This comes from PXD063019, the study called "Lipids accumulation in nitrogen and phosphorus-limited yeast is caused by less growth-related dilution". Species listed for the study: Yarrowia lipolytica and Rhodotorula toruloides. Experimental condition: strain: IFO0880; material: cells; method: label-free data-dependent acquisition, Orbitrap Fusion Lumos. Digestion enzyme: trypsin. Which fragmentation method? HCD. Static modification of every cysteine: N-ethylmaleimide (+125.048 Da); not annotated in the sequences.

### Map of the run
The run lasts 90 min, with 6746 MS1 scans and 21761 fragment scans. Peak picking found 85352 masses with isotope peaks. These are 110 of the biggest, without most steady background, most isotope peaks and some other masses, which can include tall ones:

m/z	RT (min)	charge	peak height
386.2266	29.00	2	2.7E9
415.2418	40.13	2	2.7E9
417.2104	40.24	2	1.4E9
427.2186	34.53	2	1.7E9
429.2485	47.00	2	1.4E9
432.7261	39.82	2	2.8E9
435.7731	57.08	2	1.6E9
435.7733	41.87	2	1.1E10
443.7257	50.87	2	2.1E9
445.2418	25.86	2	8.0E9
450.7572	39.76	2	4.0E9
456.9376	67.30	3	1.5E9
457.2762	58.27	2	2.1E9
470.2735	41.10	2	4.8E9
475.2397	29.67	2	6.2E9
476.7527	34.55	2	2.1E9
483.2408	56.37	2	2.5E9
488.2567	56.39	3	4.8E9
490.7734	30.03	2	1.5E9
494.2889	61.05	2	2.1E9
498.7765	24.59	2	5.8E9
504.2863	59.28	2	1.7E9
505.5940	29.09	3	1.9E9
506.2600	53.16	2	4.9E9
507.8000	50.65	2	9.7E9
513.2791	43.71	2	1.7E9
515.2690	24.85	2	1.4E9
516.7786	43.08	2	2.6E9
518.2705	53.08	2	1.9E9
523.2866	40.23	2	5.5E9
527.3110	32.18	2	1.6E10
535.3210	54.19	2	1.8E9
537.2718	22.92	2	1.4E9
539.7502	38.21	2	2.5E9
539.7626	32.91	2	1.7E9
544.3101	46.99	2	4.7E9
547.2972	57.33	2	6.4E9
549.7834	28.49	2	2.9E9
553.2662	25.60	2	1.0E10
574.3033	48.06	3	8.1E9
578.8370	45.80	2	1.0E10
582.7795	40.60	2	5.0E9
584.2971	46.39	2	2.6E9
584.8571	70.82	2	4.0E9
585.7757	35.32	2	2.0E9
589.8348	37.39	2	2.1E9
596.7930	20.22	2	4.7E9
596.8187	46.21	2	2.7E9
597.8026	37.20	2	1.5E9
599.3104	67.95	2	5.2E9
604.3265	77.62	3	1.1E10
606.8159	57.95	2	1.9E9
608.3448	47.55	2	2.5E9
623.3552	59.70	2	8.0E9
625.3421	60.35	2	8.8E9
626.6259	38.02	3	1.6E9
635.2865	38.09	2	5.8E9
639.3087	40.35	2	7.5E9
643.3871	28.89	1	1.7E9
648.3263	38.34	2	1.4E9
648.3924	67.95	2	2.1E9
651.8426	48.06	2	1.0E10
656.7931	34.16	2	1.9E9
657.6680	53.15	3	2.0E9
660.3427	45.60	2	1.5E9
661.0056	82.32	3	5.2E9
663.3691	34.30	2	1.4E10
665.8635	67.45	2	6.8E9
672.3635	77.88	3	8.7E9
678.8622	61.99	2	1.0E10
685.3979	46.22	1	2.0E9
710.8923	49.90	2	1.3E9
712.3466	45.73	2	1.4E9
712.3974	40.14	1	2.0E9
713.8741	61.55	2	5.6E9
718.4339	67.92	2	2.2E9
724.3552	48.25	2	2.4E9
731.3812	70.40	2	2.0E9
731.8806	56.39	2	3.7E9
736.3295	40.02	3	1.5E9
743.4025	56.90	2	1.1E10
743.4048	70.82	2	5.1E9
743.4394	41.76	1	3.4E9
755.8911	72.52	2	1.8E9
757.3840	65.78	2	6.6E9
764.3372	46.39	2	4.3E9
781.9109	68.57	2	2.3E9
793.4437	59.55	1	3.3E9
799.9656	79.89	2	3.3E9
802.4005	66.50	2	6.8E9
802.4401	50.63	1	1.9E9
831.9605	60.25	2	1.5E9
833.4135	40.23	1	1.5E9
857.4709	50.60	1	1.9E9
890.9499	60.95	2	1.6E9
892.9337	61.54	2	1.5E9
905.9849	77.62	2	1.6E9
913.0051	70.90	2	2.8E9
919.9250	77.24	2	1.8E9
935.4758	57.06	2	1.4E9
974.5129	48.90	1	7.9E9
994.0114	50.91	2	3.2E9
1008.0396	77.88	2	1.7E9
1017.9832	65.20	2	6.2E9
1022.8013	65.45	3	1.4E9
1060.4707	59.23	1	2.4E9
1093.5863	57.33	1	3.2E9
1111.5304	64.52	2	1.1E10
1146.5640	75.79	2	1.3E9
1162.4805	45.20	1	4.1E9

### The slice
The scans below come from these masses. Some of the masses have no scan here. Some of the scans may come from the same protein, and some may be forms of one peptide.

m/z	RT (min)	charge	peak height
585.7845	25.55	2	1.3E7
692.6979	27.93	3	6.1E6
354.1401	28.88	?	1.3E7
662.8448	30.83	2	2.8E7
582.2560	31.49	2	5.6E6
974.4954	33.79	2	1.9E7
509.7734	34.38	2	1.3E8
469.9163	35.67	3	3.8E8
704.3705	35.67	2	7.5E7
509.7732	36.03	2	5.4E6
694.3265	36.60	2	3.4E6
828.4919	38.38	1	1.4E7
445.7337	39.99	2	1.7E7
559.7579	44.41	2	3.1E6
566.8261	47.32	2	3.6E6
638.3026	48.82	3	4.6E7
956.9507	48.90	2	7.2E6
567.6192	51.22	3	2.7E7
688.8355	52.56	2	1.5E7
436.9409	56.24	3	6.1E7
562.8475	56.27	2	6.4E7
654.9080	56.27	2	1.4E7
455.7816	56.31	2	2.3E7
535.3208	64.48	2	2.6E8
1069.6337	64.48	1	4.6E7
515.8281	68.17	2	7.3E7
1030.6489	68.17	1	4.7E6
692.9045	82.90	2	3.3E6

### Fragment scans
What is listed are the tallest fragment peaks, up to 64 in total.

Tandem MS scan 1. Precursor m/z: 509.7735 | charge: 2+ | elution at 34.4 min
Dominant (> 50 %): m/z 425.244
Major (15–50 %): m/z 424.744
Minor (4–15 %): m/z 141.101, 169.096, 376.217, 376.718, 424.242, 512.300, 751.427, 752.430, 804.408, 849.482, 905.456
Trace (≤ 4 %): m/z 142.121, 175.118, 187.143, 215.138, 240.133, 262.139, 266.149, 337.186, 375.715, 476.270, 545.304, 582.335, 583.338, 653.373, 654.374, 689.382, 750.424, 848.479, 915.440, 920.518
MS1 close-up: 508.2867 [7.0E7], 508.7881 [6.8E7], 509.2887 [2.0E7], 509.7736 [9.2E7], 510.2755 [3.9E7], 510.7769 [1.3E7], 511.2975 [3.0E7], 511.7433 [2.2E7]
Peptide call: LTDNVTLDK (prob. 0.90)
Source protein: BY PROTMAP: gi|472587049|gb|EMS24548.1| MFS transporter, siderochrome-iron transporter [Rhodosporidium toruloides NP11] gi|647394766|emb|CDR36000.1| RHTO0S01e11980g1_1 [Rhodosporidium toruloides] (FGENESH: predicted gene_2.369, A0A0K3C6P7)
Peak annotations: {"262.139": "y2 +DK", "476.270": "y4 +TL", "689.382": "y6 +NV", "804.408": "y7 +D", "905.456": "y8 +T", "215.138": "b2 +LT", "187.143": "a2"}

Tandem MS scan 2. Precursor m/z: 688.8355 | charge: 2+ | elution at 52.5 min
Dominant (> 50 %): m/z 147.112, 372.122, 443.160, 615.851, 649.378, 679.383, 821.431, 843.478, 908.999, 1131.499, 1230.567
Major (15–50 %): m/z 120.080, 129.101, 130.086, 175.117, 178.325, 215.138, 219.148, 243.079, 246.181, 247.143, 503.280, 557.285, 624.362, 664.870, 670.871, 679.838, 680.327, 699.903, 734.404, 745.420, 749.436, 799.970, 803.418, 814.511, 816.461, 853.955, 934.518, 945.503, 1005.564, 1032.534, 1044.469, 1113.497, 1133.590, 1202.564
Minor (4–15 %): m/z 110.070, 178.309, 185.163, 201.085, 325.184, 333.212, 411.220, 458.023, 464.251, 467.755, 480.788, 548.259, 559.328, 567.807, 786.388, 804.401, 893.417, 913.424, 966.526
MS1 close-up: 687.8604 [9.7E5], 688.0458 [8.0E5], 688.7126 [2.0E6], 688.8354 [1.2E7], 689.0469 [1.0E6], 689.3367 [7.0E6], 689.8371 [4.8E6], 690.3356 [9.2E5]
Peptide call: [Gln->pyro-Glu]-QMEALSNRMSVK (prob. 0.99)
Source protein: BY PROTMAP: gi|472587049|gb|EMS24548.1| MFS transporter, siderochrome-iron transporter [Rhodosporidium toruloides NP11] gi|647394766|emb|CDR36000.1| RHTO0S01e11980g1_1 [Rhodosporidium toruloides] (FGENESH: predicted gene_2.369, A0A0K3C6P7)
Peak annotations: {"147.112": "y1 +K", "246.181": "y2 +V", "333.212": "y3 +S", "464.251": "y4 +M", "734.404": "y6 +NR", "821.431": "y7 +S", "411.220": "y7++", "934.518": "y8 +L", "467.755": "y8++", "1005.564": "y9 +A", "503.280": "y9++", "567.807": "y10++ +E", "243.079": "b2 +[Gln->pyro-Glu]-QM", "372.122": "b3 +E", "443.160": "b4 +A", "913.424": "b8", "1044.469": "b9 +M", "1131.499": "b10 +S", "1230.567": "b11 +V", "129.101": "y1-H2O", "130.086": "y1-NH3", "803.418": "y7-H2O", "804.401": "y7-NH3", "1113.497": "b10-H2O", "1202.564": "a11", "679.838": "p-H2O++", "680.327": "p-NH3++", "201.085": "int EA"}

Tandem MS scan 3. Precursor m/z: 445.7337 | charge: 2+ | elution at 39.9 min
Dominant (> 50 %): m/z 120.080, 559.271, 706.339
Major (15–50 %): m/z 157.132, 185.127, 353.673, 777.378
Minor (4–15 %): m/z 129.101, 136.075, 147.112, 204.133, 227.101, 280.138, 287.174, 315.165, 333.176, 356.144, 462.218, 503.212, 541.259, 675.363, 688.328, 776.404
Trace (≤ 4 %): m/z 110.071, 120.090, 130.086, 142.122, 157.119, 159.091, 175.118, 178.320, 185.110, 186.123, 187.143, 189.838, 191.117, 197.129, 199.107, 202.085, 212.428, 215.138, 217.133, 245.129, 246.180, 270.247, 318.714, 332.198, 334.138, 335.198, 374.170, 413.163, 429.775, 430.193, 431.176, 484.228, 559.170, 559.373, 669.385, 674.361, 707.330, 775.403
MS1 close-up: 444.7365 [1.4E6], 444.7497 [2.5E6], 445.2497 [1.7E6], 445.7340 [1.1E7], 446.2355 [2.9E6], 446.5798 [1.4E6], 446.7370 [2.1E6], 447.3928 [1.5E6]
Peptide call: LAFPEEGK (prob. 0.99)
Source protein: lactoylglutathione lyase (RHTO0S_06e06810g, A0A061AX78)
Peak annotations: {"147.112": "y1 +K", "204.133": "y2 +G", "333.176": "y3 +E", "462.218": "y4 +E", "559.271": "y5 +P", "280.138": "y5++", "706.339": "y6 +F", "353.673": "y6++", "777.378": "y7 +A", "185.127": "b2 +LA", "332.198": "b3 +F", "129.101": "y1-H2O", "130.086": "y1-NH3", "186.123": "y2-H2O", "315.165": "y3-H2O", "541.259": "y5-H2O", "688.328": "y6-H2O", "157.132": "a2", "199.107": "int PE-CO", "217.133": "int FP-CO", "227.101": "int PE", "245.129": "int FP", "356.144": "int PEE", "374.170": "int FPE", "413.163": "int PEEG", "503.212": "int FPEE", "120.080": "imm F"}

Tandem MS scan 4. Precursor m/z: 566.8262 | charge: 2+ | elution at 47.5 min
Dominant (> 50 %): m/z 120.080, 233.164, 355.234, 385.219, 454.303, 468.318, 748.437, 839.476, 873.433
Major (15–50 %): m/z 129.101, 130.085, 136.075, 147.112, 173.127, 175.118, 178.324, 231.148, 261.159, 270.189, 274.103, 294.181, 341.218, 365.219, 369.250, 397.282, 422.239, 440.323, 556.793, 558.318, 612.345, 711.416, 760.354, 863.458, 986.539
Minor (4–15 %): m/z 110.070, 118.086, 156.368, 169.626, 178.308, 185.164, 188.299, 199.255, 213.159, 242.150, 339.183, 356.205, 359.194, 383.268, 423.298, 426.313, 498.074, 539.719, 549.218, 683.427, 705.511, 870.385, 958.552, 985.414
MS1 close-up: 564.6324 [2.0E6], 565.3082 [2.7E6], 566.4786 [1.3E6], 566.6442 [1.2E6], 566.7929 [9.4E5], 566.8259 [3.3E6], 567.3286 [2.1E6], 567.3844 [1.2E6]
Peptide call: RLDGLGVQFK (prob. 0.99)
Source protein: lactoylglutathione lyase (RHTO0S_06e06810g, A0A061AX78)
Peak annotations: {"147.112": "y1 +K", "294.181": "y2 +F", "422.239": "y3 +Q", "748.437": "y7", "863.458": "y8 +D", "270.189": "b2 +RL", "385.219": "b3 +D", "612.345": "b6 +GLG", "711.416": "b7 +V", "356.205": "b7++", "839.476": "b8 +Q", "986.539": "b9 +F", "129.101": "y1-H2O", "130.085": "y1-NH3", "958.552": "y9-H2O", "558.318": "p-NH3++", "120.080": "imm F"}

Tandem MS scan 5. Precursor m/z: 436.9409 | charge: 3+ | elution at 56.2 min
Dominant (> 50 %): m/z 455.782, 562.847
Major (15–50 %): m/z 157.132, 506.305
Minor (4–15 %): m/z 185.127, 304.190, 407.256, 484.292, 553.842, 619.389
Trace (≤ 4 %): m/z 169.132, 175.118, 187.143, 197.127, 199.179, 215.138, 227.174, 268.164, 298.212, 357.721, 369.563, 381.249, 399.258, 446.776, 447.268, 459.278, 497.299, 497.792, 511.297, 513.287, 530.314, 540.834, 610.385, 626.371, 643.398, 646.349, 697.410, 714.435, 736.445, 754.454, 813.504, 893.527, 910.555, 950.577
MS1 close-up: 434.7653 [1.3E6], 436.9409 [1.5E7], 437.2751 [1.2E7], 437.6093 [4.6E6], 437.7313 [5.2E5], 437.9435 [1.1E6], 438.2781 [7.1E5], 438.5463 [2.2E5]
Peptide call: ALLTPVAIAAGRR (prob. 0.99)
Source protein: Glutathione reductase (AAT19DRAFT_15482, A0A2T0A7E1)
Peak annotations: {"175.118": "y1 +R", "459.278": "y4 +AGR", "530.314": "y5 +A", "643.398": "y6 +I", "714.435": "y7 +A", "357.721": "y7++", "813.504": "y8 +V", "407.256": "y8++", "910.555": "y9 +P", "455.782": "y9++", "506.305": "y10++ +T", "562.847": "y11++ +L", "619.389": "y12++ +L", "185.127": "b2 +AL", "298.212": "b3 +L", "399.258": "b4 +T", "513.287": "y5-NH3", "626.371": "y6-NH3", "697.410": "y7-NH3", "893.527": "y9-NH3", "447.268": "y9-NH3++", "497.299": "y10-H2O++", "497.792": "y10-NH3++", "553.842": "y11-H2O++", "610.385": "y12-H2O++", "381.249": "b4-H2O", "157.132": "a2", "169.132": "int PV-CO", "187.143": "int LT-CO", "197.127": "int PV", "199.179": "int LL-CO", "215.138": "int LT", "227.174": "int LL", "268.164": "int PVA"}

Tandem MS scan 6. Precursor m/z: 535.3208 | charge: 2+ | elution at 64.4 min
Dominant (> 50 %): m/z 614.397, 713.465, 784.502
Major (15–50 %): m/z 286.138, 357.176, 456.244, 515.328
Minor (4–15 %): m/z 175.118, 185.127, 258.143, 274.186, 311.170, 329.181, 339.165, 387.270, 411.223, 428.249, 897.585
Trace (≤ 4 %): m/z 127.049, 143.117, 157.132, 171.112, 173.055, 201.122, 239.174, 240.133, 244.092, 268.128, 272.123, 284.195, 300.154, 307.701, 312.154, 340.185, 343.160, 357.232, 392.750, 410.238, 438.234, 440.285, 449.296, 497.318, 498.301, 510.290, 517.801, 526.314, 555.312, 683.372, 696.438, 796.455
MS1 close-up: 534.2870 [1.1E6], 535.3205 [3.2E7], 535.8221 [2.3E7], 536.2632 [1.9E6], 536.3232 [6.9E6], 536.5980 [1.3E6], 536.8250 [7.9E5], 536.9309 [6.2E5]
Peptide call: GDLAVVQLVR (prob. 0.99)
Source protein: BY PROTMAP: gi|472587049|gb|EMS24548.1| MFS transporter, siderochrome-iron transporter [Rhodosporidium toruloides NP11] gi|647394766|emb|CDR36000.1| RHTO0S01e11980g1_1 [Rhodosporidium toruloides] (FGENESH: predicted gene_2.369, A0A0K3C6P7)
Peak annotations: {"175.118": "y1 +R", "274.186": "y2 +V", "387.270": "y3 +L", "515.328": "y4 +Q", "614.397": "y5 +V", "307.701": "y5++", "713.465": "y6 +V", "357.232": "y6++", "784.502": "y7 +A", "392.750": "y7++", "897.585": "y8 +L", "449.296": "y8++", "173.055": "b2 +GD", "286.138": "b3 +L", "357.176": "b4 +A", "456.244": "b5 +V", "555.312": "b6 +V", "683.372": "b7 +Q", "796.455": "b8 +L", "497.318": "y4-H2O", "498.301": "y4-NH3", "696.438": "y6-NH3", "268.128": "b3-H2O", "339.165": "b4-H2O", "438.234": "b5-H2O", "258.143": "a3", "329.181": "a4", "428.249": "a5", "526.314": "p-H2O++", "143.117": "int AV-CO", "157.132": "int LA-CO", "171.112": "int AV", "185.127": "int LA", "284.195": "int LAV", "300.154": "int DLA", "440.285": "int VVQL"}

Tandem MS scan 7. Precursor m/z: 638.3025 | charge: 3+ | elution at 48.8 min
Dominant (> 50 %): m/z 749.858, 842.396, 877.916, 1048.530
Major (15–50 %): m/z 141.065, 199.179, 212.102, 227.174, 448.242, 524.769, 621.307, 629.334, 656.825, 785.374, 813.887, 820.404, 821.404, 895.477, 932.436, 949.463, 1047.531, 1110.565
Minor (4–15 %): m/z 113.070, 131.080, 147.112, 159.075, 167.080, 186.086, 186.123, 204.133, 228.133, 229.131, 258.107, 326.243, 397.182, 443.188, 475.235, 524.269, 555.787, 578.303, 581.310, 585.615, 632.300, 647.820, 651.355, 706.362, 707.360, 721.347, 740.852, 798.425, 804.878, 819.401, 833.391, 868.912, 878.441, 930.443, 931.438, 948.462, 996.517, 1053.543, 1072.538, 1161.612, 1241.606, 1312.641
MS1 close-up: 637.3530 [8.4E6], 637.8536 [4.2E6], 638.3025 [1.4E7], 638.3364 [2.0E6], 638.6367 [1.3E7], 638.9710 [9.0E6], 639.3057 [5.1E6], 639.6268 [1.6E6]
Peptide call: GTAGGAGEAMGGTPFSNFRK (prob. 0.99)
Source protein: mitogen-activated protein kinase kinase (AAT19DRAFT_15073, A0A2T0A9M0)
Peak annotations: {"147.112": "y1 +K", "651.355": "y5", "798.425": "y6 +F", "895.477": "y7 +P", "448.242": "y7++", "996.517": "y8 +T", "1053.543": "y9 +G", "1110.565": "y10 +G", "555.787": "y10++", "1241.606": "y11 +M", "621.307": "y11++", "1312.641": "y12 +A", "656.825": "y12++", "721.347": "y13++ +E", "749.858": "y14++ +G", "785.374": "y15++ +A", "813.887": "y16++ +G", "842.396": "y17++ +G", "877.916": "y18++ +A", "585.615": "y18+++", "159.075": "b2 +GT", "878.441": "y7-NH3", "647.820": "y12-H2O++", "740.852": "y14-H2O++", "804.878": "y16-H2O++", "833.391": "y17-H2O++", "868.912": "y18-H2O++", "141.065": "b2-H2O", "212.102": "b3-H2O", "397.182": "b6-H2O", "131.080": "a2", "632.300": "p-H2O+++", "186.086": "int AGG", "258.107": "int AGE"}

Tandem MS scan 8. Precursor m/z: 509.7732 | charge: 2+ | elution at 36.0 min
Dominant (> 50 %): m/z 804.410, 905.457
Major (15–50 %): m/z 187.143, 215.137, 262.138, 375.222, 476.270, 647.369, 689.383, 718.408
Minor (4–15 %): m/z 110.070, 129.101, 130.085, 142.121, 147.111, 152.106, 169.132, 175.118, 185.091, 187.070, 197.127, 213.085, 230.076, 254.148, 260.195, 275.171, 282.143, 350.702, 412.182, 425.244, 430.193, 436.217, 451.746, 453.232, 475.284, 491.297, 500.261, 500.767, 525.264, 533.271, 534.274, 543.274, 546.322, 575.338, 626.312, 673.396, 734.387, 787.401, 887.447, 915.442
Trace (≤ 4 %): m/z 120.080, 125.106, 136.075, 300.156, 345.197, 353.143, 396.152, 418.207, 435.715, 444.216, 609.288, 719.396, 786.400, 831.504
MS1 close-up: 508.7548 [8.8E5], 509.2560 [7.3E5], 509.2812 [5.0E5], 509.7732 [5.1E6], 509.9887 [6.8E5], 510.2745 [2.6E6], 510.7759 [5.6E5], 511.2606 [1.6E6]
The same precursor as scan 1, but 2 min later. Shared peaks include that scan's b2, y2, y4, y6, y7 and y8.
Peptide call: LTDNVTLDK (prob. 0.99)
Source protein: BY PROTMAP: gi|472587049|gb|EMS24548.1| MFS transporter, siderochrome-iron transporter [Rhodosporidium toruloides NP11] gi|647394766|emb|CDR36000.1| RHTO0S01e11980g1_1 [Rhodosporidium toruloides] (FGENESH: predicted gene_2.369, A0A0K3C6P7)
Peak annotations: {"147.111": "y1 +K", "262.138": "y2 +D", "375.222": "y3 +L", "476.270": "y4 +T", "575.338": "y5 +V", "689.383": "y6 +N", "345.197": "y6++", "804.410": "y7 +D", "905.457": "y8 +T", "453.232": "y8++", "215.137": "b2 +LT", "543.274": "b5 +DNV", "129.101": "y1-H2O", "130.085": "y1-NH3", "786.400": "y7-H2O", "887.447": "y8-H2O", "197.127": "b2-H2O", "525.264": "b5-H2O", "626.312": "b6-H2O", "187.143": "a2", "500.767": "p-H2O++", "230.076": "int DN", "430.193": "int TDNV"}
Apparently also in the isolation window: EGLATASIGAK (2+), giving b2 187.070, y3 275.171, b3 300.156, y5 475.284, y6 546.322, y7 647.369, y8 718.408

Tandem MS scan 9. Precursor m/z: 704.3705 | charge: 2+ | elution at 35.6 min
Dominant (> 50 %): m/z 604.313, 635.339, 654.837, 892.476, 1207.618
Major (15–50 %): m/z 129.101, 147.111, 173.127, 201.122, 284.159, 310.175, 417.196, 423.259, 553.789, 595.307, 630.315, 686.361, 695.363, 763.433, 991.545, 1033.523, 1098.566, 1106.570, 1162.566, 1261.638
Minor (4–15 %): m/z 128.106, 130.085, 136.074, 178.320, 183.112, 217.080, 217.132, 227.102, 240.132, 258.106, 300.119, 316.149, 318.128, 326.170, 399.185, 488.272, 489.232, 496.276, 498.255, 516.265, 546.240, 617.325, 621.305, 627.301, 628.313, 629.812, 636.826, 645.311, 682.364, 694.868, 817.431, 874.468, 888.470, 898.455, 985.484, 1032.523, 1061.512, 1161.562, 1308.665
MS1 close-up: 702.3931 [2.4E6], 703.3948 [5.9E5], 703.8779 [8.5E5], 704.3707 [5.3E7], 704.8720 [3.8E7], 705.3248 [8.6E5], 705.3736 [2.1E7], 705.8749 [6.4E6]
Peptide call: VTTDVEKPDLYK (prob. 0.99)
Source protein: Glutathione reductase (AAT19DRAFT_15482, A0A2T0A7E1)
Peak annotations: {"147.111": "y1 +K", "310.175": "y2 +Y", "423.259": "y3 +L", "635.339": "y5 +PD", "763.433": "y6 +K", "892.476": "y7 +E", "991.545": "y8 +V", "496.276": "y8++", "1106.570": "y9 +D", "553.789": "y9++", "1207.618": "y10 +T", "604.313": "y10++", "1308.665": "y11 +T", "654.837": "y11++", "201.122": "b2 +VT", "417.196": "b4 +TD", "516.265": "b5 +V", "645.311": "b6 +E", "985.484": "b9 +KPD", "1098.566": "b10 +L", "1261.638": "b11 +Y", "129.101": "y1-H2O", "130.085": "y1-NH3", "617.325": "y5-H2O", "874.468": "y7-H2O", "595.307": "y10-H2O++", "183.112": "b2-H2O", "284.159": "b3-H2O", "399.185": "b4-H2O", "498.255": "b5-H2O", "627.301": "b6-H2O", "173.127": "a2", "488.272": "a5", "695.363": "p-H2O++", "217.080": "int TD", "300.119": "int TTD-H2O", "316.149": "int TDV", "318.128": "int TTD", "326.170": "int PDL", "489.232": "int PDLY", "136.074": "imm Y"}

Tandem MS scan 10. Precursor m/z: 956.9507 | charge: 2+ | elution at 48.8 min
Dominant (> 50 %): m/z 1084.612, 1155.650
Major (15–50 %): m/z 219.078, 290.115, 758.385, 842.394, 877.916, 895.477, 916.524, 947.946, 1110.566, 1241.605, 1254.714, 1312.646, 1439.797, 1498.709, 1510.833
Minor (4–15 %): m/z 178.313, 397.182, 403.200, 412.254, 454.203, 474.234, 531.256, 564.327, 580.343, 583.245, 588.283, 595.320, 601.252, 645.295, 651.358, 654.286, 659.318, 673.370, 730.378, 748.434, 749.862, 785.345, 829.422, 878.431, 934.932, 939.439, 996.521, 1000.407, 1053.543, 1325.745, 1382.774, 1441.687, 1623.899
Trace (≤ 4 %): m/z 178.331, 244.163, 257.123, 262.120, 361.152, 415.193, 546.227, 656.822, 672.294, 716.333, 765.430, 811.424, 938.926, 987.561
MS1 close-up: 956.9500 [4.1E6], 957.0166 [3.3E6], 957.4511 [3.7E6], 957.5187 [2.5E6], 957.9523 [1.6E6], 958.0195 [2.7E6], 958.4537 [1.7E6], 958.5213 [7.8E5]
Same neutral mass as scan 7, at another charge and at about the same time. The peaks in common include scan 7's y9, y10, y11, y12, y12++, y14++, y17++ and y18++.
Peptide call: GTAGGAGEAMGGTPFSNFRK (prob. 0.99)
Source protein: mitogen-activated protein kinase kinase (AAT19DRAFT_15073, A0A2T0A9M0)
Peak annotations: {"564.327": "y4", "651.358": "y5 +S", "895.477": "y7 +PF", "996.521": "y8 +T", "1053.543": "y9 +G", "1110.566": "y10 +G", "1241.605": "y11 +M", "1312.646": "y12 +A", "656.822": "y12++", "1441.687": "y13 +E", "1498.709": "y14 +G", "749.862": "y14++", "842.394": "y17++ +GGA", "877.916": "y18++ +A", "415.193": "b6", "601.252": "b8 +GE", "672.294": "b9 +A", "397.182": "b6-H2O", "454.203": "b7-H2O", "583.245": "b8-H2O", "654.286": "b9-H2O", "1000.407": "b13-H2O", "947.946": "p-H2O++", "257.123": "int AGGA", "403.200": "int GTPF"}

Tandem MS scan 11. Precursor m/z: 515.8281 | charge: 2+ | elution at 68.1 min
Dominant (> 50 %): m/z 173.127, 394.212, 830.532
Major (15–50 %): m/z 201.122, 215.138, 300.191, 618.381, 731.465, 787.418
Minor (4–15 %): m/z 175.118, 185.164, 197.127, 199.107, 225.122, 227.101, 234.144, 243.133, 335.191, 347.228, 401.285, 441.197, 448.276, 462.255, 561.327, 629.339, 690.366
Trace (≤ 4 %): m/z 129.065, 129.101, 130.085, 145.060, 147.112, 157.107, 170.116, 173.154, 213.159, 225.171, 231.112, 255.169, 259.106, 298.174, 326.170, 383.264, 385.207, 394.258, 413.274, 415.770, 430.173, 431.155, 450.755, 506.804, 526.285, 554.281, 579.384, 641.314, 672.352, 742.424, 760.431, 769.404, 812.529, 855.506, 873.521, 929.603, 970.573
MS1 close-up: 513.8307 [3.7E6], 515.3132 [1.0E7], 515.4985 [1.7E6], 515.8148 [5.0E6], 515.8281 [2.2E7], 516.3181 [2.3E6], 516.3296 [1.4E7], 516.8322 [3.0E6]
Peptide call: TVVLGLLTSK (prob. 0.99)
Source protein: UROD/MetE-like protein (AAT19DRAFT_12920, A0A2T0AD11)
Peak annotations: {"147.112": "y1 +K", "234.144": "y2 +S", "335.191": "y3 +T", "448.276": "y4 +L", "618.381": "y6 +GL", "731.465": "y7 +L", "830.532": "y8 +V", "415.770": "y8++", "929.603": "y9 +V", "201.122": "b2 +TV", "300.191": "b3 +V", "413.274": "b4 +L", "129.101": "y1-H2O", "130.085": "y1-NH3", "812.529": "y8-H2O", "173.127": "a2", "185.164": "int VL-CO", "197.127": "int LT-H2O", "213.159": "int VL", "215.138": "int LT", "383.264": "int VLGL"}

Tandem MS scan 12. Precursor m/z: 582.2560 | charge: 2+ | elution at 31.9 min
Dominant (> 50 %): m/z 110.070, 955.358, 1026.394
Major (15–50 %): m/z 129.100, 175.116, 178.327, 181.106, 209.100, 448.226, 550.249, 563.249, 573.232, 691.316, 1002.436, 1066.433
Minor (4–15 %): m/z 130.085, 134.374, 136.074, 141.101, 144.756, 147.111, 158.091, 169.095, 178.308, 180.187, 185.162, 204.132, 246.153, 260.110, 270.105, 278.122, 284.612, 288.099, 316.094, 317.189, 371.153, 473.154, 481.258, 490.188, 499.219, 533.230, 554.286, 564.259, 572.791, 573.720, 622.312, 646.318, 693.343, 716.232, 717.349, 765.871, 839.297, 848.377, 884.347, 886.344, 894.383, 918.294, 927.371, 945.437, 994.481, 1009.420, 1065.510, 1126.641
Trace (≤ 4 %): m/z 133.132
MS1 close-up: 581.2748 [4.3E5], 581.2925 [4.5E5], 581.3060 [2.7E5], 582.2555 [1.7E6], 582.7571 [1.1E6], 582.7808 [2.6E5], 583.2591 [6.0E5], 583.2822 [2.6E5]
Peptide call: PGDTM[Oxidation]ICTGK (prob. 0.90)
Source protein: UROD/MetE-like protein (AAT19DRAFT_12920, A0A2T0AD11)
Peak annotations: {"147.111": "y1 +K", "204.132": "y2 +G", "533.230": "y4 +CT", "646.318": "y5 +I", "1009.420": "y8 +DTM[Oxidation]", "1066.433": "y9 +G", "270.105": "b3 +PGD", "371.153": "b4 +T", "129.100": "y1-H2O", "130.085": "y1-NH3", "550.249": "p-CH4SO++"}

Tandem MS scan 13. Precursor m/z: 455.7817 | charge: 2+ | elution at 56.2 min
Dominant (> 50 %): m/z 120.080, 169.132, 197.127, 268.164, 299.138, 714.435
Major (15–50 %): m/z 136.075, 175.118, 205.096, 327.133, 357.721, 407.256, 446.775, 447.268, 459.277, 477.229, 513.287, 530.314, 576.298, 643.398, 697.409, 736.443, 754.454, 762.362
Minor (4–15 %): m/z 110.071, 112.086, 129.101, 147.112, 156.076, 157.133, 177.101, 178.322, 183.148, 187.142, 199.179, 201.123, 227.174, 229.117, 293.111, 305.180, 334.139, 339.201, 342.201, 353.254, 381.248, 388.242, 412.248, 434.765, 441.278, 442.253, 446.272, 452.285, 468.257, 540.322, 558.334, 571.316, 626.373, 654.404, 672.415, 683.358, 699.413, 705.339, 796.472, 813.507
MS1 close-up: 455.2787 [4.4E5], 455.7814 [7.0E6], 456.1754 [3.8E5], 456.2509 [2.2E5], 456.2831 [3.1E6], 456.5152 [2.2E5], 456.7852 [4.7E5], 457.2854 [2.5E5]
Against scan 5, this peptide measures about 398.25 Da lighter. Recurring here: scan 5's y1, y4, y5, y6, y7, y7++, y8 and y8++.
Peptide call: PVAIAAGRR (prob. 0.99)
Source protein: Glutathione reductase (AAT19DRAFT_15482, A0A2T0A7E1)
Peak annotations: {"175.118": "y1 +R", "388.242": "y3 +GR", "459.277": "y4 +A", "530.314": "y5 +A", "643.398": "y6 +I", "714.435": "y7 +A", "357.721": "y7++", "813.507": "y8 +V", "407.256": "y8++", "197.127": "b2 +PV", "268.164": "b3 +A", "381.248": "b4 +I", "452.285": "b5 +A", "736.443": "b8 +AGR", "442.253": "y4-NH3", "513.287": "y5-NH3", "626.373": "y6-NH3", "697.409": "y7-NH3", "796.472": "y8-NH3", "169.132": "a2", "353.254": "a4", "446.775": "p-H2O++", "447.268": "p-NH3++", "112.086": "imm R-NH3"}

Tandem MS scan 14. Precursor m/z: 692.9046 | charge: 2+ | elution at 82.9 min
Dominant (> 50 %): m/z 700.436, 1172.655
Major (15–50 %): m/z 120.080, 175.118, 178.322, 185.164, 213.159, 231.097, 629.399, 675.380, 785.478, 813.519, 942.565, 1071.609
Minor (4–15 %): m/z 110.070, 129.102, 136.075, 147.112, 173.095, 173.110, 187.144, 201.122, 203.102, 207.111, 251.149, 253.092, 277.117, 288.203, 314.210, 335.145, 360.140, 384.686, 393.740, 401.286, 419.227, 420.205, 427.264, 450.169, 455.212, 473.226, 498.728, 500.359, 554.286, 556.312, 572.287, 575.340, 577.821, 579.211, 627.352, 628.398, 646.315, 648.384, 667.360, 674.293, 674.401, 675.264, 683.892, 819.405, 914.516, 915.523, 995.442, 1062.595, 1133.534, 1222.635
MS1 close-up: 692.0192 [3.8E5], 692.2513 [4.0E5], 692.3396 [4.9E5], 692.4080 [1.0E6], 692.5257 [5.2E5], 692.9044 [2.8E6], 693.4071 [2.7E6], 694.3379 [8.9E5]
Peptide call: LVTEELAEVIIR (prob. 0.99)
Source protein: BY PROTMAP: gi|342320571|gb|EGU12511.1| GDSL Lipase/Acylhydrolase [Rhodotorula glutinis ATCC 204091] (FGENESH: predicted gene_7.33, A0A0K3CGU2)
Peak annotations: {"175.118": "y1 +R", "288.203": "y2 +I", "401.286": "y3 +I", "500.359": "y4 +V", "629.399": "y5 +E", "700.436": "y6 +A", "813.519": "y7 +L", "942.565": "y8 +E", "1071.609": "y9 +E", "1172.655": "y10 +T", "213.159": "b2 +LV", "314.210": "b3 +T", "572.287": "b5 +EE", "577.821": "y10-H2O++", "627.352": "y11-H2O++", "554.286": "b5-H2O", "667.360": "b6-H2O", "185.164": "a2", "683.892": "p-H2O++", "201.122": "int VT", "203.102": "int TE-CO", "231.097": "int TE", "360.140": "int TEE", "473.226": "int TEEL"}

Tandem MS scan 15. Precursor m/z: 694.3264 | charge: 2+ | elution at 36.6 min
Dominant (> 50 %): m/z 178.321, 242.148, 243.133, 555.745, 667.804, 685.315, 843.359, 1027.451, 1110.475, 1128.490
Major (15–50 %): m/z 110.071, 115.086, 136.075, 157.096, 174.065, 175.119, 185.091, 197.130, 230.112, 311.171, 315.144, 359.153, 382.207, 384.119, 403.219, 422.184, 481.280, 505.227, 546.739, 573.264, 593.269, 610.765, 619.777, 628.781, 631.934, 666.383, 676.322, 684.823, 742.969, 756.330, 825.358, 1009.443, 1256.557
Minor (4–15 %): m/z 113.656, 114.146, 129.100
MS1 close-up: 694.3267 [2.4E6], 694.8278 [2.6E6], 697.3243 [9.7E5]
Peptide call: SPSSPHYSPSTQI (prob. 0.99)
Source protein: BY PROTMAP: gi|342320571|gb|EGU12511.1| GDSL Lipase/Acylhydrolase [Rhodotorula glutinis ATCC 204091] (FGENESH: predicted gene_7.33, A0A0K3CGU2)
Peak annotations: {"185.091": "b2 +SP", "359.153": "b4 +SS", "593.269": "b6 +PH", "756.330": "b7 +Y", "843.359": "b8 +S", "422.184": "b8++", "1027.451": "b10 +PS", "1128.490": "b11 +T", "1256.557": "b12 +Q", "628.781": "b12++", "242.148": "y2-H2O", "243.133": "y2-NH3", "825.358": "b8-H2O", "1009.443": "b10-H2O", "505.227": "b10-H2O++", "1110.475": "b11-H2O", "555.745": "b11-H2O++", "619.777": "b12-H2O++", "157.096": "a2", "685.315": "p-H2O++", "230.112": "int TQ", "110.071": "imm H", "136.075": "imm Y"}

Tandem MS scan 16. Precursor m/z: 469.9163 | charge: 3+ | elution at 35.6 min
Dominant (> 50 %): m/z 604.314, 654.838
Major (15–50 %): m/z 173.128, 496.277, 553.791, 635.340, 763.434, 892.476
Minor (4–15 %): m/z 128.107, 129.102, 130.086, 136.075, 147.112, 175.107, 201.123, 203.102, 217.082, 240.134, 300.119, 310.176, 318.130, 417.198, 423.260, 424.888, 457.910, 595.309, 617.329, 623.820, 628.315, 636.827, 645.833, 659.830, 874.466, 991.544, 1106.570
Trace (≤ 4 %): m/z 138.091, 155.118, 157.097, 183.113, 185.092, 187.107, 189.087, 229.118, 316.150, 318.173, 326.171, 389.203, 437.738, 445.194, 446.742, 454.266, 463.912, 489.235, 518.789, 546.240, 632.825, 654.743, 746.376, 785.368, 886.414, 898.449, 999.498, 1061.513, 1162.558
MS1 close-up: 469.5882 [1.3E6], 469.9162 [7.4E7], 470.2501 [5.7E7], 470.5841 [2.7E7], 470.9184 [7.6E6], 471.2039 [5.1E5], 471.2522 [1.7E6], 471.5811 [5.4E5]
The same neutral mass as scan 9, in a different charge state and at about the same time. Shared peaks include that scan's y6, y7, y8, y8++, y9, y9++, y10++ and y11++.
Peptide call: VTTDVEKPDLYK (prob. 0.99)
Source protein: Glutathione reductase (AAT19DRAFT_15482, A0A2T0A7E1)
Peak annotations: {"147.112": "y1 +K", "310.176": "y2 +Y", "423.260": "y3 +L", "635.340": "y5 +PD", "318.173": "y5++", "763.434": "y6 +K", "892.476": "y7 +E", "446.742": "y7++", "991.544": "y8 +V", "496.277": "y8++", "1106.570": "y9 +D", "553.791": "y9++", "604.314": "y10++ +T", "654.838": "y11++ +T", "201.123": "b2 +VT", "417.198": "b4 +TD", "129.102": "y1-H2O", "130.086": "y1-NH3", "617.329": "y5-H2O", "874.466": "y7-H2O", "437.738": "y7-H2O++", "595.309": "y10-H2O++", "645.833": "y11-H2O++", "183.113": "b2-H2O", "173.128": "a2", "389.203": "a4", "463.912": "p-H2O+++", "175.107": "int TT-CO", "185.092": "int TT-H2O", "189.087": "int TD-CO", "203.102": "int TT", "217.082": "int TD", "229.118": "int VE", "300.119": "int TTD-H2O", "316.150": "int TDV", "318.130": "int TTD", "326.171": "int PDL", "445.194": "int TDVE", "454.266": "int VEKP", "489.235": "int PDLY", "136.075": "imm Y"}

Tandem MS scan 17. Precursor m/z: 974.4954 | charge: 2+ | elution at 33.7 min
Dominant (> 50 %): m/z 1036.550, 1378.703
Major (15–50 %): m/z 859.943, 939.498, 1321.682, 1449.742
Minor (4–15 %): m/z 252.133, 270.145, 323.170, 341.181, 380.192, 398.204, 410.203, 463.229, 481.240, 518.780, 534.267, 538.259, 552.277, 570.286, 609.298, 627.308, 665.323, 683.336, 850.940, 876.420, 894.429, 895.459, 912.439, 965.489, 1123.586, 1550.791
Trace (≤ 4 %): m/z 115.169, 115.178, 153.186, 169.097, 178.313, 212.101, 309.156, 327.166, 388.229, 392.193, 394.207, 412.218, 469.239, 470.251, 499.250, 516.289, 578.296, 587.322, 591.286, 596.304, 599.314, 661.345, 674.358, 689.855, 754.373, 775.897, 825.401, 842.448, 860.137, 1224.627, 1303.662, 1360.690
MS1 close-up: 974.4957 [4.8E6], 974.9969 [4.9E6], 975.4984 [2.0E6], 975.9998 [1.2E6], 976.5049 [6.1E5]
Peptide call: ASAPATAGPTSPPPASAGAGGVR (prob. 0.99)
Source protein: mitogen-activated protein kinase kinase (AAT19DRAFT_15073, A0A2T0A9M0)
Peak annotations: {"388.229": "y4", "516.289": "y6 +GA", "587.322": "y7 +A", "674.358": "y8 +S", "842.448": "y10 +PA", "939.498": "y11 +P", "470.251": "y11++", "1036.550": "y12 +P", "518.780": "y12++", "1123.586": "y13 +S", "1224.627": "y14 +T", "1321.682": "y15 +P", "661.345": "y15++", "1378.703": "y16 +G", "689.855": "y16++", "1449.742": "y17 +A", "1550.791": "y18 +T", "775.897": "y18++", "859.943": "y20++ +PA", "895.459": "y21++ +A", "327.166": "b4", "398.204": "b5 +A", "499.250": "b6 +T", "570.286": "b7 +A", "627.308": "b8 +G", "825.401": "b10 +PT", "912.439": "b11 +S", "1303.662": "y15-H2O", "1360.690": "y16-H2O", "850.940": "y20-H2O++", "212.101": "b3-H2O", "309.156": "b4-H2O", "380.192": "b5-H2O", "481.240": "b6-H2O", "552.277": "b7-H2O", "609.298": "b8-H2O", "894.429": "b11-H2O", "599.314": "a8", "965.489": "p-H2O++", "169.097": "int AP", "252.133": "int PAT-H2O", "270.145": "int PAT", "341.181": "int APAT"}

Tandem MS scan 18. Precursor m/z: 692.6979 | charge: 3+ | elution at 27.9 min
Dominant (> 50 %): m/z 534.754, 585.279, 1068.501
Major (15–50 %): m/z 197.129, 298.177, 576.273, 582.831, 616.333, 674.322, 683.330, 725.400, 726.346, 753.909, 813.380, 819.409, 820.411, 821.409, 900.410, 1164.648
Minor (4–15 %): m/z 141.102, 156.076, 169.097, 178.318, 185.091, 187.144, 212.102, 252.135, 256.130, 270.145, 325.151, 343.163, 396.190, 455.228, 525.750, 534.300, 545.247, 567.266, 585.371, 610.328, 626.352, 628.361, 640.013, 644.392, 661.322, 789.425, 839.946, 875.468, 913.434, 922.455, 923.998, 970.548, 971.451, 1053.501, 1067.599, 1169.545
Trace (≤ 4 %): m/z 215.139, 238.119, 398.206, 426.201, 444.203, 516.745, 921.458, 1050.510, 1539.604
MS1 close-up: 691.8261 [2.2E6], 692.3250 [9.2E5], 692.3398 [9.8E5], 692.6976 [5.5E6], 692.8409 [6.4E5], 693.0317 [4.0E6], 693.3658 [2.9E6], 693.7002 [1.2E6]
Against scan 17, this peptide measures about 128.10 Da heavier. Recurring here: scan 17's b5. Moved by the same mass, divided by the ion's charge: scan 17's y6 to 644.392 (y7 here), y10 to 970.548 (y11 here), y11 to 1067.599 (y12 here), y11++ to 534.300 (y12++ here), y12 to 1164.648 (y13 here).
Peptide call: ASAPATAGPTSPPPASAGAGGVRK (prob. 0.90)
Source protein: mitogen-activated protein kinase kinase (AAT19DRAFT_15073, A0A2T0A9M0)
Peak annotations: {"644.392": "y7", "970.548": "y11", "1067.599": "y12 +P", "534.300": "y12++", "1164.648": "y13 +P", "582.831": "y13++", "626.352": "y14++ +S", "725.400": "y16++ +PT", "753.909": "y17++ +G", "789.425": "y18++ +A", "839.946": "y19++ +T", "875.468": "y20++ +A", "923.998": "y21++ +P", "616.333": "y21+++", "640.013": "y22+++ +A", "398.206": "b5", "212.102": "b3-H2O", "238.119": "int SAP-H2O", "252.135": "int PAT-H2O", "256.130": "int SAP", "270.145": "int PAT", "343.163": "int GPTS", "455.228": "int PASAGA"}

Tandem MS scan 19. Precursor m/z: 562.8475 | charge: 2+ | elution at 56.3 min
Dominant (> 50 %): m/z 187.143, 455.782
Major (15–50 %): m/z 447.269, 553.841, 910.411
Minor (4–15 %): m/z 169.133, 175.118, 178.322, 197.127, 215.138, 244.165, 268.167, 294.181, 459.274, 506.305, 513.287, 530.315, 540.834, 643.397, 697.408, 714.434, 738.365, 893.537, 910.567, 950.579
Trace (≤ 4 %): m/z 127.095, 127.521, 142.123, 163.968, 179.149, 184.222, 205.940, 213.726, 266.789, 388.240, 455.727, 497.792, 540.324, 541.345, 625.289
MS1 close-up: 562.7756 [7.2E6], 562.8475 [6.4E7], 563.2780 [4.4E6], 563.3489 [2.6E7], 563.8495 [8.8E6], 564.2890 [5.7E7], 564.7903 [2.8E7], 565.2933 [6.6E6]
Relative to scan 5, the neutral mass is about 184.12 Da lighter. Recurring here: that scan's y1, y4, y5, y6, y7, y9, y9++ and y10++. Shifted by that mass: scan 5's b4 to 215.138 (b2 here).
Peptide call: LTPVAIAAGRR (prob. 0.99)
Source protein: Glutathione reductase (AAT19DRAFT_15482, A0A2T0A7E1)
Peak annotations: {"175.118": "y1 +R", "388.240": "y3 +GR", "459.274": "y4 +A", "530.315": "y5 +A", "643.397": "y6 +I", "714.434": "y7 +A", "910.567": "y9 +PV", "455.782": "y9++", "506.305": "y10++ +T", "215.138": "b2 +LT", "950.579": "b10", "513.287": "y5-NH3", "697.408": "y7-NH3", "893.537": "y9-NH3", "447.269": "y9-NH3++", "497.792": "y10-NH3++", "197.127": "b2-H2O", "294.181": "b3-H2O", "187.143": "a2", "553.841": "p-H2O++", "268.167": "int PVA"}

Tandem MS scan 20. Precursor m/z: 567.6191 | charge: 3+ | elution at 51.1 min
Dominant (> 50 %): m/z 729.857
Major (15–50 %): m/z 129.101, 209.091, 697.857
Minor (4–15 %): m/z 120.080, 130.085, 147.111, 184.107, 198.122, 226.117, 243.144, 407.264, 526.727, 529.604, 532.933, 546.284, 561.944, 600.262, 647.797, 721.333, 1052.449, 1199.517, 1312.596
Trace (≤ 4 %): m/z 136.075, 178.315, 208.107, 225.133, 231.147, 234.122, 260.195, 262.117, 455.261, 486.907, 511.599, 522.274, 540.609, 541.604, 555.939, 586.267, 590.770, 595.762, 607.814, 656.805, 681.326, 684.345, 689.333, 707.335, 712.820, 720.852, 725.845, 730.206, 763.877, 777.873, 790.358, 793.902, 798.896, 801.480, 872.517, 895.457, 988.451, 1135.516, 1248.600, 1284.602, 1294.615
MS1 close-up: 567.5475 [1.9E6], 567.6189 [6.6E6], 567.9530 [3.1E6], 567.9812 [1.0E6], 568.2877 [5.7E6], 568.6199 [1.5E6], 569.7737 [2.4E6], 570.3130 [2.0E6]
Peptide call: NKPM[Oxidation]YRPEFDFIK (prob. 0.99)
Source protein: UROD/MetE-like protein (AAT19DRAFT_12920, A0A2T0AD11)
Peak annotations: {"147.111": "y1 +K", "260.195": "y2 +I", "407.264": "y3 +F", "895.457": "y7", "607.814": "y9++ +YR", "681.326": "y10++ +M[Oxidation]", "729.857": "y11++ +P", "486.907": "y11+++", "793.902": "y12++ +K", "529.604": "y12+++", "243.144": "b2 +NK", "647.797": "b10++", "721.333": "b11++ +F", "777.873": "b12++ +I", "129.101": "y1-H2O", "130.085": "y1-NH3", "697.857": "y11-CH4SO++", "720.852": "y11-H2O++", "225.133": "b2-H2O", "226.117": "b2-NH3", "712.820": "b11-NH3++", "546.284": "p-CH4SO+++", "561.944": "p-NH3+++", "790.358": "int PM[Oxidation]YRPE", "120.080": "imm F", "136.075": "imm Y"}

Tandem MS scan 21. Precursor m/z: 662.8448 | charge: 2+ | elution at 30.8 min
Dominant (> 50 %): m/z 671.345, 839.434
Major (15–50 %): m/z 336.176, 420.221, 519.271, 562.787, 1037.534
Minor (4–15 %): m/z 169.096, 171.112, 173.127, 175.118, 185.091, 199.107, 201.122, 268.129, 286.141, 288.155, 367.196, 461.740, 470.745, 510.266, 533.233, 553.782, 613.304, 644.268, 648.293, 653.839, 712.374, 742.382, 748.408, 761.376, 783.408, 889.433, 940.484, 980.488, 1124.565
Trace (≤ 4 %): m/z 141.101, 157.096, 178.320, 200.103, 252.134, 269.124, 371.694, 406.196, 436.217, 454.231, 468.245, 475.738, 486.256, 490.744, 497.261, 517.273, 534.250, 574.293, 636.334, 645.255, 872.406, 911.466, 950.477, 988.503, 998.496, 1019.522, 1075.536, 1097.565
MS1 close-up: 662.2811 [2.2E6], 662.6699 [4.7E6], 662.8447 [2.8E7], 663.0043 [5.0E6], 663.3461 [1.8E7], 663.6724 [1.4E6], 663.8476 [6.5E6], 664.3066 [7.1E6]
Peptide call: SLSPTPAPGPSSAR (prob. 0.99)
Source protein: mitogen-activated protein kinase kinase (AAT19DRAFT_15073, A0A2T0A9M0)
Peak annotations: {"175.118": "y1 +R", "420.221": "y4 +SSA", "517.273": "y5 +P", "574.293": "y6 +G", "671.345": "y7 +P", "336.176": "y7++", "742.382": "y8 +A", "371.694": "y8++", "839.434": "y9 +P", "940.484": "y10 +T", "470.745": "y10++", "1037.534": "y11 +P", "519.271": "y11++", "1124.565": "y12 +S", "562.787": "y12++", "201.122": "b2 +SL", "288.155": "b3 +S", "486.256": "b5 +PT", "461.740": "y10-H2O++", "1019.522": "y11-H2O", "510.266": "y11-H2O++", "553.782": "y12-H2O++", "367.196": "b4-H2O", "468.245": "b5-H2O", "636.334": "b7-H2O", "173.127": "a2", "653.839": "p-H2O++", "141.101": "int PA-CO", "157.096": "int SP-CO", "169.096": "int PA", "171.112": "int PT-CO", "185.091": "int SP", "199.107": "int PT", "252.134": "int PGP", "268.129": "int SPT-H2O", "286.141": "int SPT"}

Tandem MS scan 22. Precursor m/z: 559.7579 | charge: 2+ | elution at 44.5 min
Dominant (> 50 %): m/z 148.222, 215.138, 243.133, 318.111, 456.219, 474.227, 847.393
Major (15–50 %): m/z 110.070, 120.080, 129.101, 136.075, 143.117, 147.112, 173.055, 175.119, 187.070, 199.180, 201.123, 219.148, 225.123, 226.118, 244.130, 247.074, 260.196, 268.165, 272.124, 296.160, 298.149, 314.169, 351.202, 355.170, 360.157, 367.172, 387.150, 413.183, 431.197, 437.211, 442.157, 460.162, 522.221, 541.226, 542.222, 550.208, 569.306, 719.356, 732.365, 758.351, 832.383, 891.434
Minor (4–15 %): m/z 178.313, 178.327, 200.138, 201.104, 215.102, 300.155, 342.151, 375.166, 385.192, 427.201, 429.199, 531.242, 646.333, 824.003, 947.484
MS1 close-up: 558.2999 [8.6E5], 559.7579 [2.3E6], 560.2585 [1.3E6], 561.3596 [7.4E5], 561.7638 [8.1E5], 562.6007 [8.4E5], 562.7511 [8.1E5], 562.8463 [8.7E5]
Peptide call: DGVDYITGHAA (prob. 0.99)
Source protein: Glutathione reductase (AAT19DRAFT_15482, A0A2T0A7E1)
Peak annotations: {"298.149": "y3 +HAA", "355.170": "y4 +G", "456.219": "y5 +T", "569.306": "y6 +I", "732.365": "y7 +Y", "847.393": "y8 +D", "173.055": "b2 +DG", "272.124": "b3 +V", "387.150": "b4 +D", "550.208": "b5 +Y", "244.130": "a3", "522.221": "a5", "367.172": "int TGHA", "110.070": "imm H", "136.075": "imm Y"}

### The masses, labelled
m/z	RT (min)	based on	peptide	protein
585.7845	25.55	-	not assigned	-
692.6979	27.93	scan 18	ASAPATAGPTSPPPASAGAGGVRK	mitogen-activated protein kinase kinase (A0A2T0A9M0)
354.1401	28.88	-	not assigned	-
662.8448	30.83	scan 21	SLSPTPAPGPSSAR	mitogen-activated protein kinase kinase (A0A2T0A9M0)
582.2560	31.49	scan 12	PGDTM[Oxidation]ICTGK	UROD/MetE-like protein (A0A2T0AD11)
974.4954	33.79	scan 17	ASAPATAGPTSPPPASAGAGGVR	mitogen-activated protein kinase kinase (A0A2T0A9M0)
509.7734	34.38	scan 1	LTDNVTLDK	BY PROTMAP: gi|472587049|gb|EMS24548.1| MFS transporter, siderochrome-iron transporter [Rhodosporidium toruloides NP11] gi|647394766|emb|CDR36000.1| RHTO0S01e11980g1_1 [Rhodosporidium toruloides] (A0A0K3C6P7)
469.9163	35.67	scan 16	VTTDVEKPDLYK	Glutathione reductase (A0A2T0A7E1)
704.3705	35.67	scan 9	VTTDVEKPDLYK	Glutathione reductase (A0A2T0A7E1)
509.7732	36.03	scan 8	LTDNVTLDK	BY PROTMAP: gi|472587049|gb|EMS24548.1| MFS transporter, siderochrome-iron transporter [Rhodosporidium toruloides NP11] gi|647394766|emb|CDR36000.1| RHTO0S01e11980g1_1 [Rhodosporidium toruloides] (A0A0K3C6P7)
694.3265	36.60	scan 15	SPSSPHYSPSTQI	BY PROTMAP: gi|342320571|gb|EGU12511.1| GDSL Lipase/Acylhydrolase [Rhodotorula glutinis ATCC 204091] (A0A0K3CGU2)
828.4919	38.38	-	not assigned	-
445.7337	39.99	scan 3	LAFPEEGK	lactoylglutathione lyase (A0A061AX78)
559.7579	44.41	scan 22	DGVDYITGHAA	Glutathione reductase (A0A2T0A7E1)
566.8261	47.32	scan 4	RLDGLGVQFK	lactoylglutathione lyase (A0A061AX78)
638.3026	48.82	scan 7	GTAGGAGEAMGGTPFSNFRK	mitogen-activated protein kinase kinase (A0A2T0A9M0)
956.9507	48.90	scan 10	GTAGGAGEAMGGTPFSNFRK	mitogen-activated protein kinase kinase (A0A2T0A9M0)
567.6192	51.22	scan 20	NKPM[Oxidation]YRPEFDFIK	UROD/MetE-like protein (A0A2T0AD11)
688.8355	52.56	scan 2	[Gln->pyro-Glu]-QMEALSNRMSVK	BY PROTMAP: gi|472587049|gb|EMS24548.1| MFS transporter, siderochrome-iron transporter [Rhodosporidium toruloides NP11] gi|647394766|emb|CDR36000.1| RHTO0S01e11980g1_1 [Rhodosporidium toruloides] (A0A0K3C6P7)
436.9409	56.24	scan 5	ALLTPVAIAAGRR	Glutathione reductase (A0A2T0A7E1)
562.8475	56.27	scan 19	LTPVAIAAGRR	Glutathione reductase (A0A2T0A7E1)
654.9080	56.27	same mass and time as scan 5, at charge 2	ALLTPVAIAAGRR	Glutathione reductase (A0A2T0A7E1)
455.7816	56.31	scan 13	PVAIAAGRR	Glutathione reductase (A0A2T0A7E1)
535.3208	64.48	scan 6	GDLAVVQLVR	BY PROTMAP: gi|472587049|gb|EMS24548.1| MFS transporter, siderochrome-iron transporter [Rhodosporidium toruloides NP11] gi|647394766|emb|CDR36000.1| RHTO0S01e11980g1_1 [Rhodosporidium toruloides] (A0A0K3C6P7)
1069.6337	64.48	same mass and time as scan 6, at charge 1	GDLAVVQLVR	BY PROTMAP: gi|472587049|gb|EMS24548.1| MFS transporter, siderochrome-iron transporter [Rhodosporidium toruloides NP11] gi|647394766|emb|CDR36000.1| RHTO0S01e11980g1_1 [Rhodosporidium toruloides] (A0A0K3C6P7)
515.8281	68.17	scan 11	TVVLGLLTSK	UROD/MetE-like protein (A0A2T0AD11)
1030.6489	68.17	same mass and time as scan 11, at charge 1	TVVLGLLTSK	UROD/MetE-like protein (A0A2T0AD11)
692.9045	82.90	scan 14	LVTEELAEVIIR	BY PROTMAP: gi|342320571|gb|EGU12511.1| GDSL Lipase/Acylhydrolase [Rhodotorula glutinis ATCC 204091] (A0A0K3CGU2)

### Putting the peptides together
- Scans 1, 2, 6 and 8: 3 peptides of BY PROTMAP: gi|472587049|gb|EMS24548.1| MFS transporter, siderochrome-iron transporter [Rhodosporidium toruloides NP11] gi|647394766|emb|CDR36000.1| RHTO0S01e11980g1_1 [Rhodosporidium toruloides] (FGENESH: predicted gene_2.369, A0A0K3C6P7). These scans cover residues 49-60, 444-453 and 579-587 of its 601 residues.
- Scans 3 and 4: 2 peptides of lactoylglutathione lyase (RHTO0S_06e06810g, A0A061AX78). These scans cover residues 36-43 and 105-114 of its 155 residues.
- Scans 5, 9, 13, 16, 19 and 22: 5 peptides of Glutathione reductase (AAT19DRAFT_15482, A0A2T0A7E1). These scans cover residues 122-132, 265-276 and 346-358 of its 490 residues.
- Scans 7, 10, 17, 18 and 21: 4 peptides of mitogen-activated protein kinase kinase (AAT19DRAFT_15073, A0A2T0A9M0). These scans cover residues 125-138, 147-170 and 334-353 of its 679 residues.
- Scans 11, 12 and 20: 3 peptides of UROD/MetE-like protein (AAT19DRAFT_12920, A0A2T0AD11). These scans cover residues 113-122, 126-138 and 311-320 of its 396 residues.
- Scans 14 and 15: 2 peptides of BY PROTMAP: gi|342320571|gb|EGU12511.1| GDSL Lipase/Acylhydrolase [Rhodotorula glutinis ATCC 204091] (FGENESH: predicted gene_7.33, A0A0K3CGU2). These scans cover residues 539-551 and 638-649 of its 676 residues.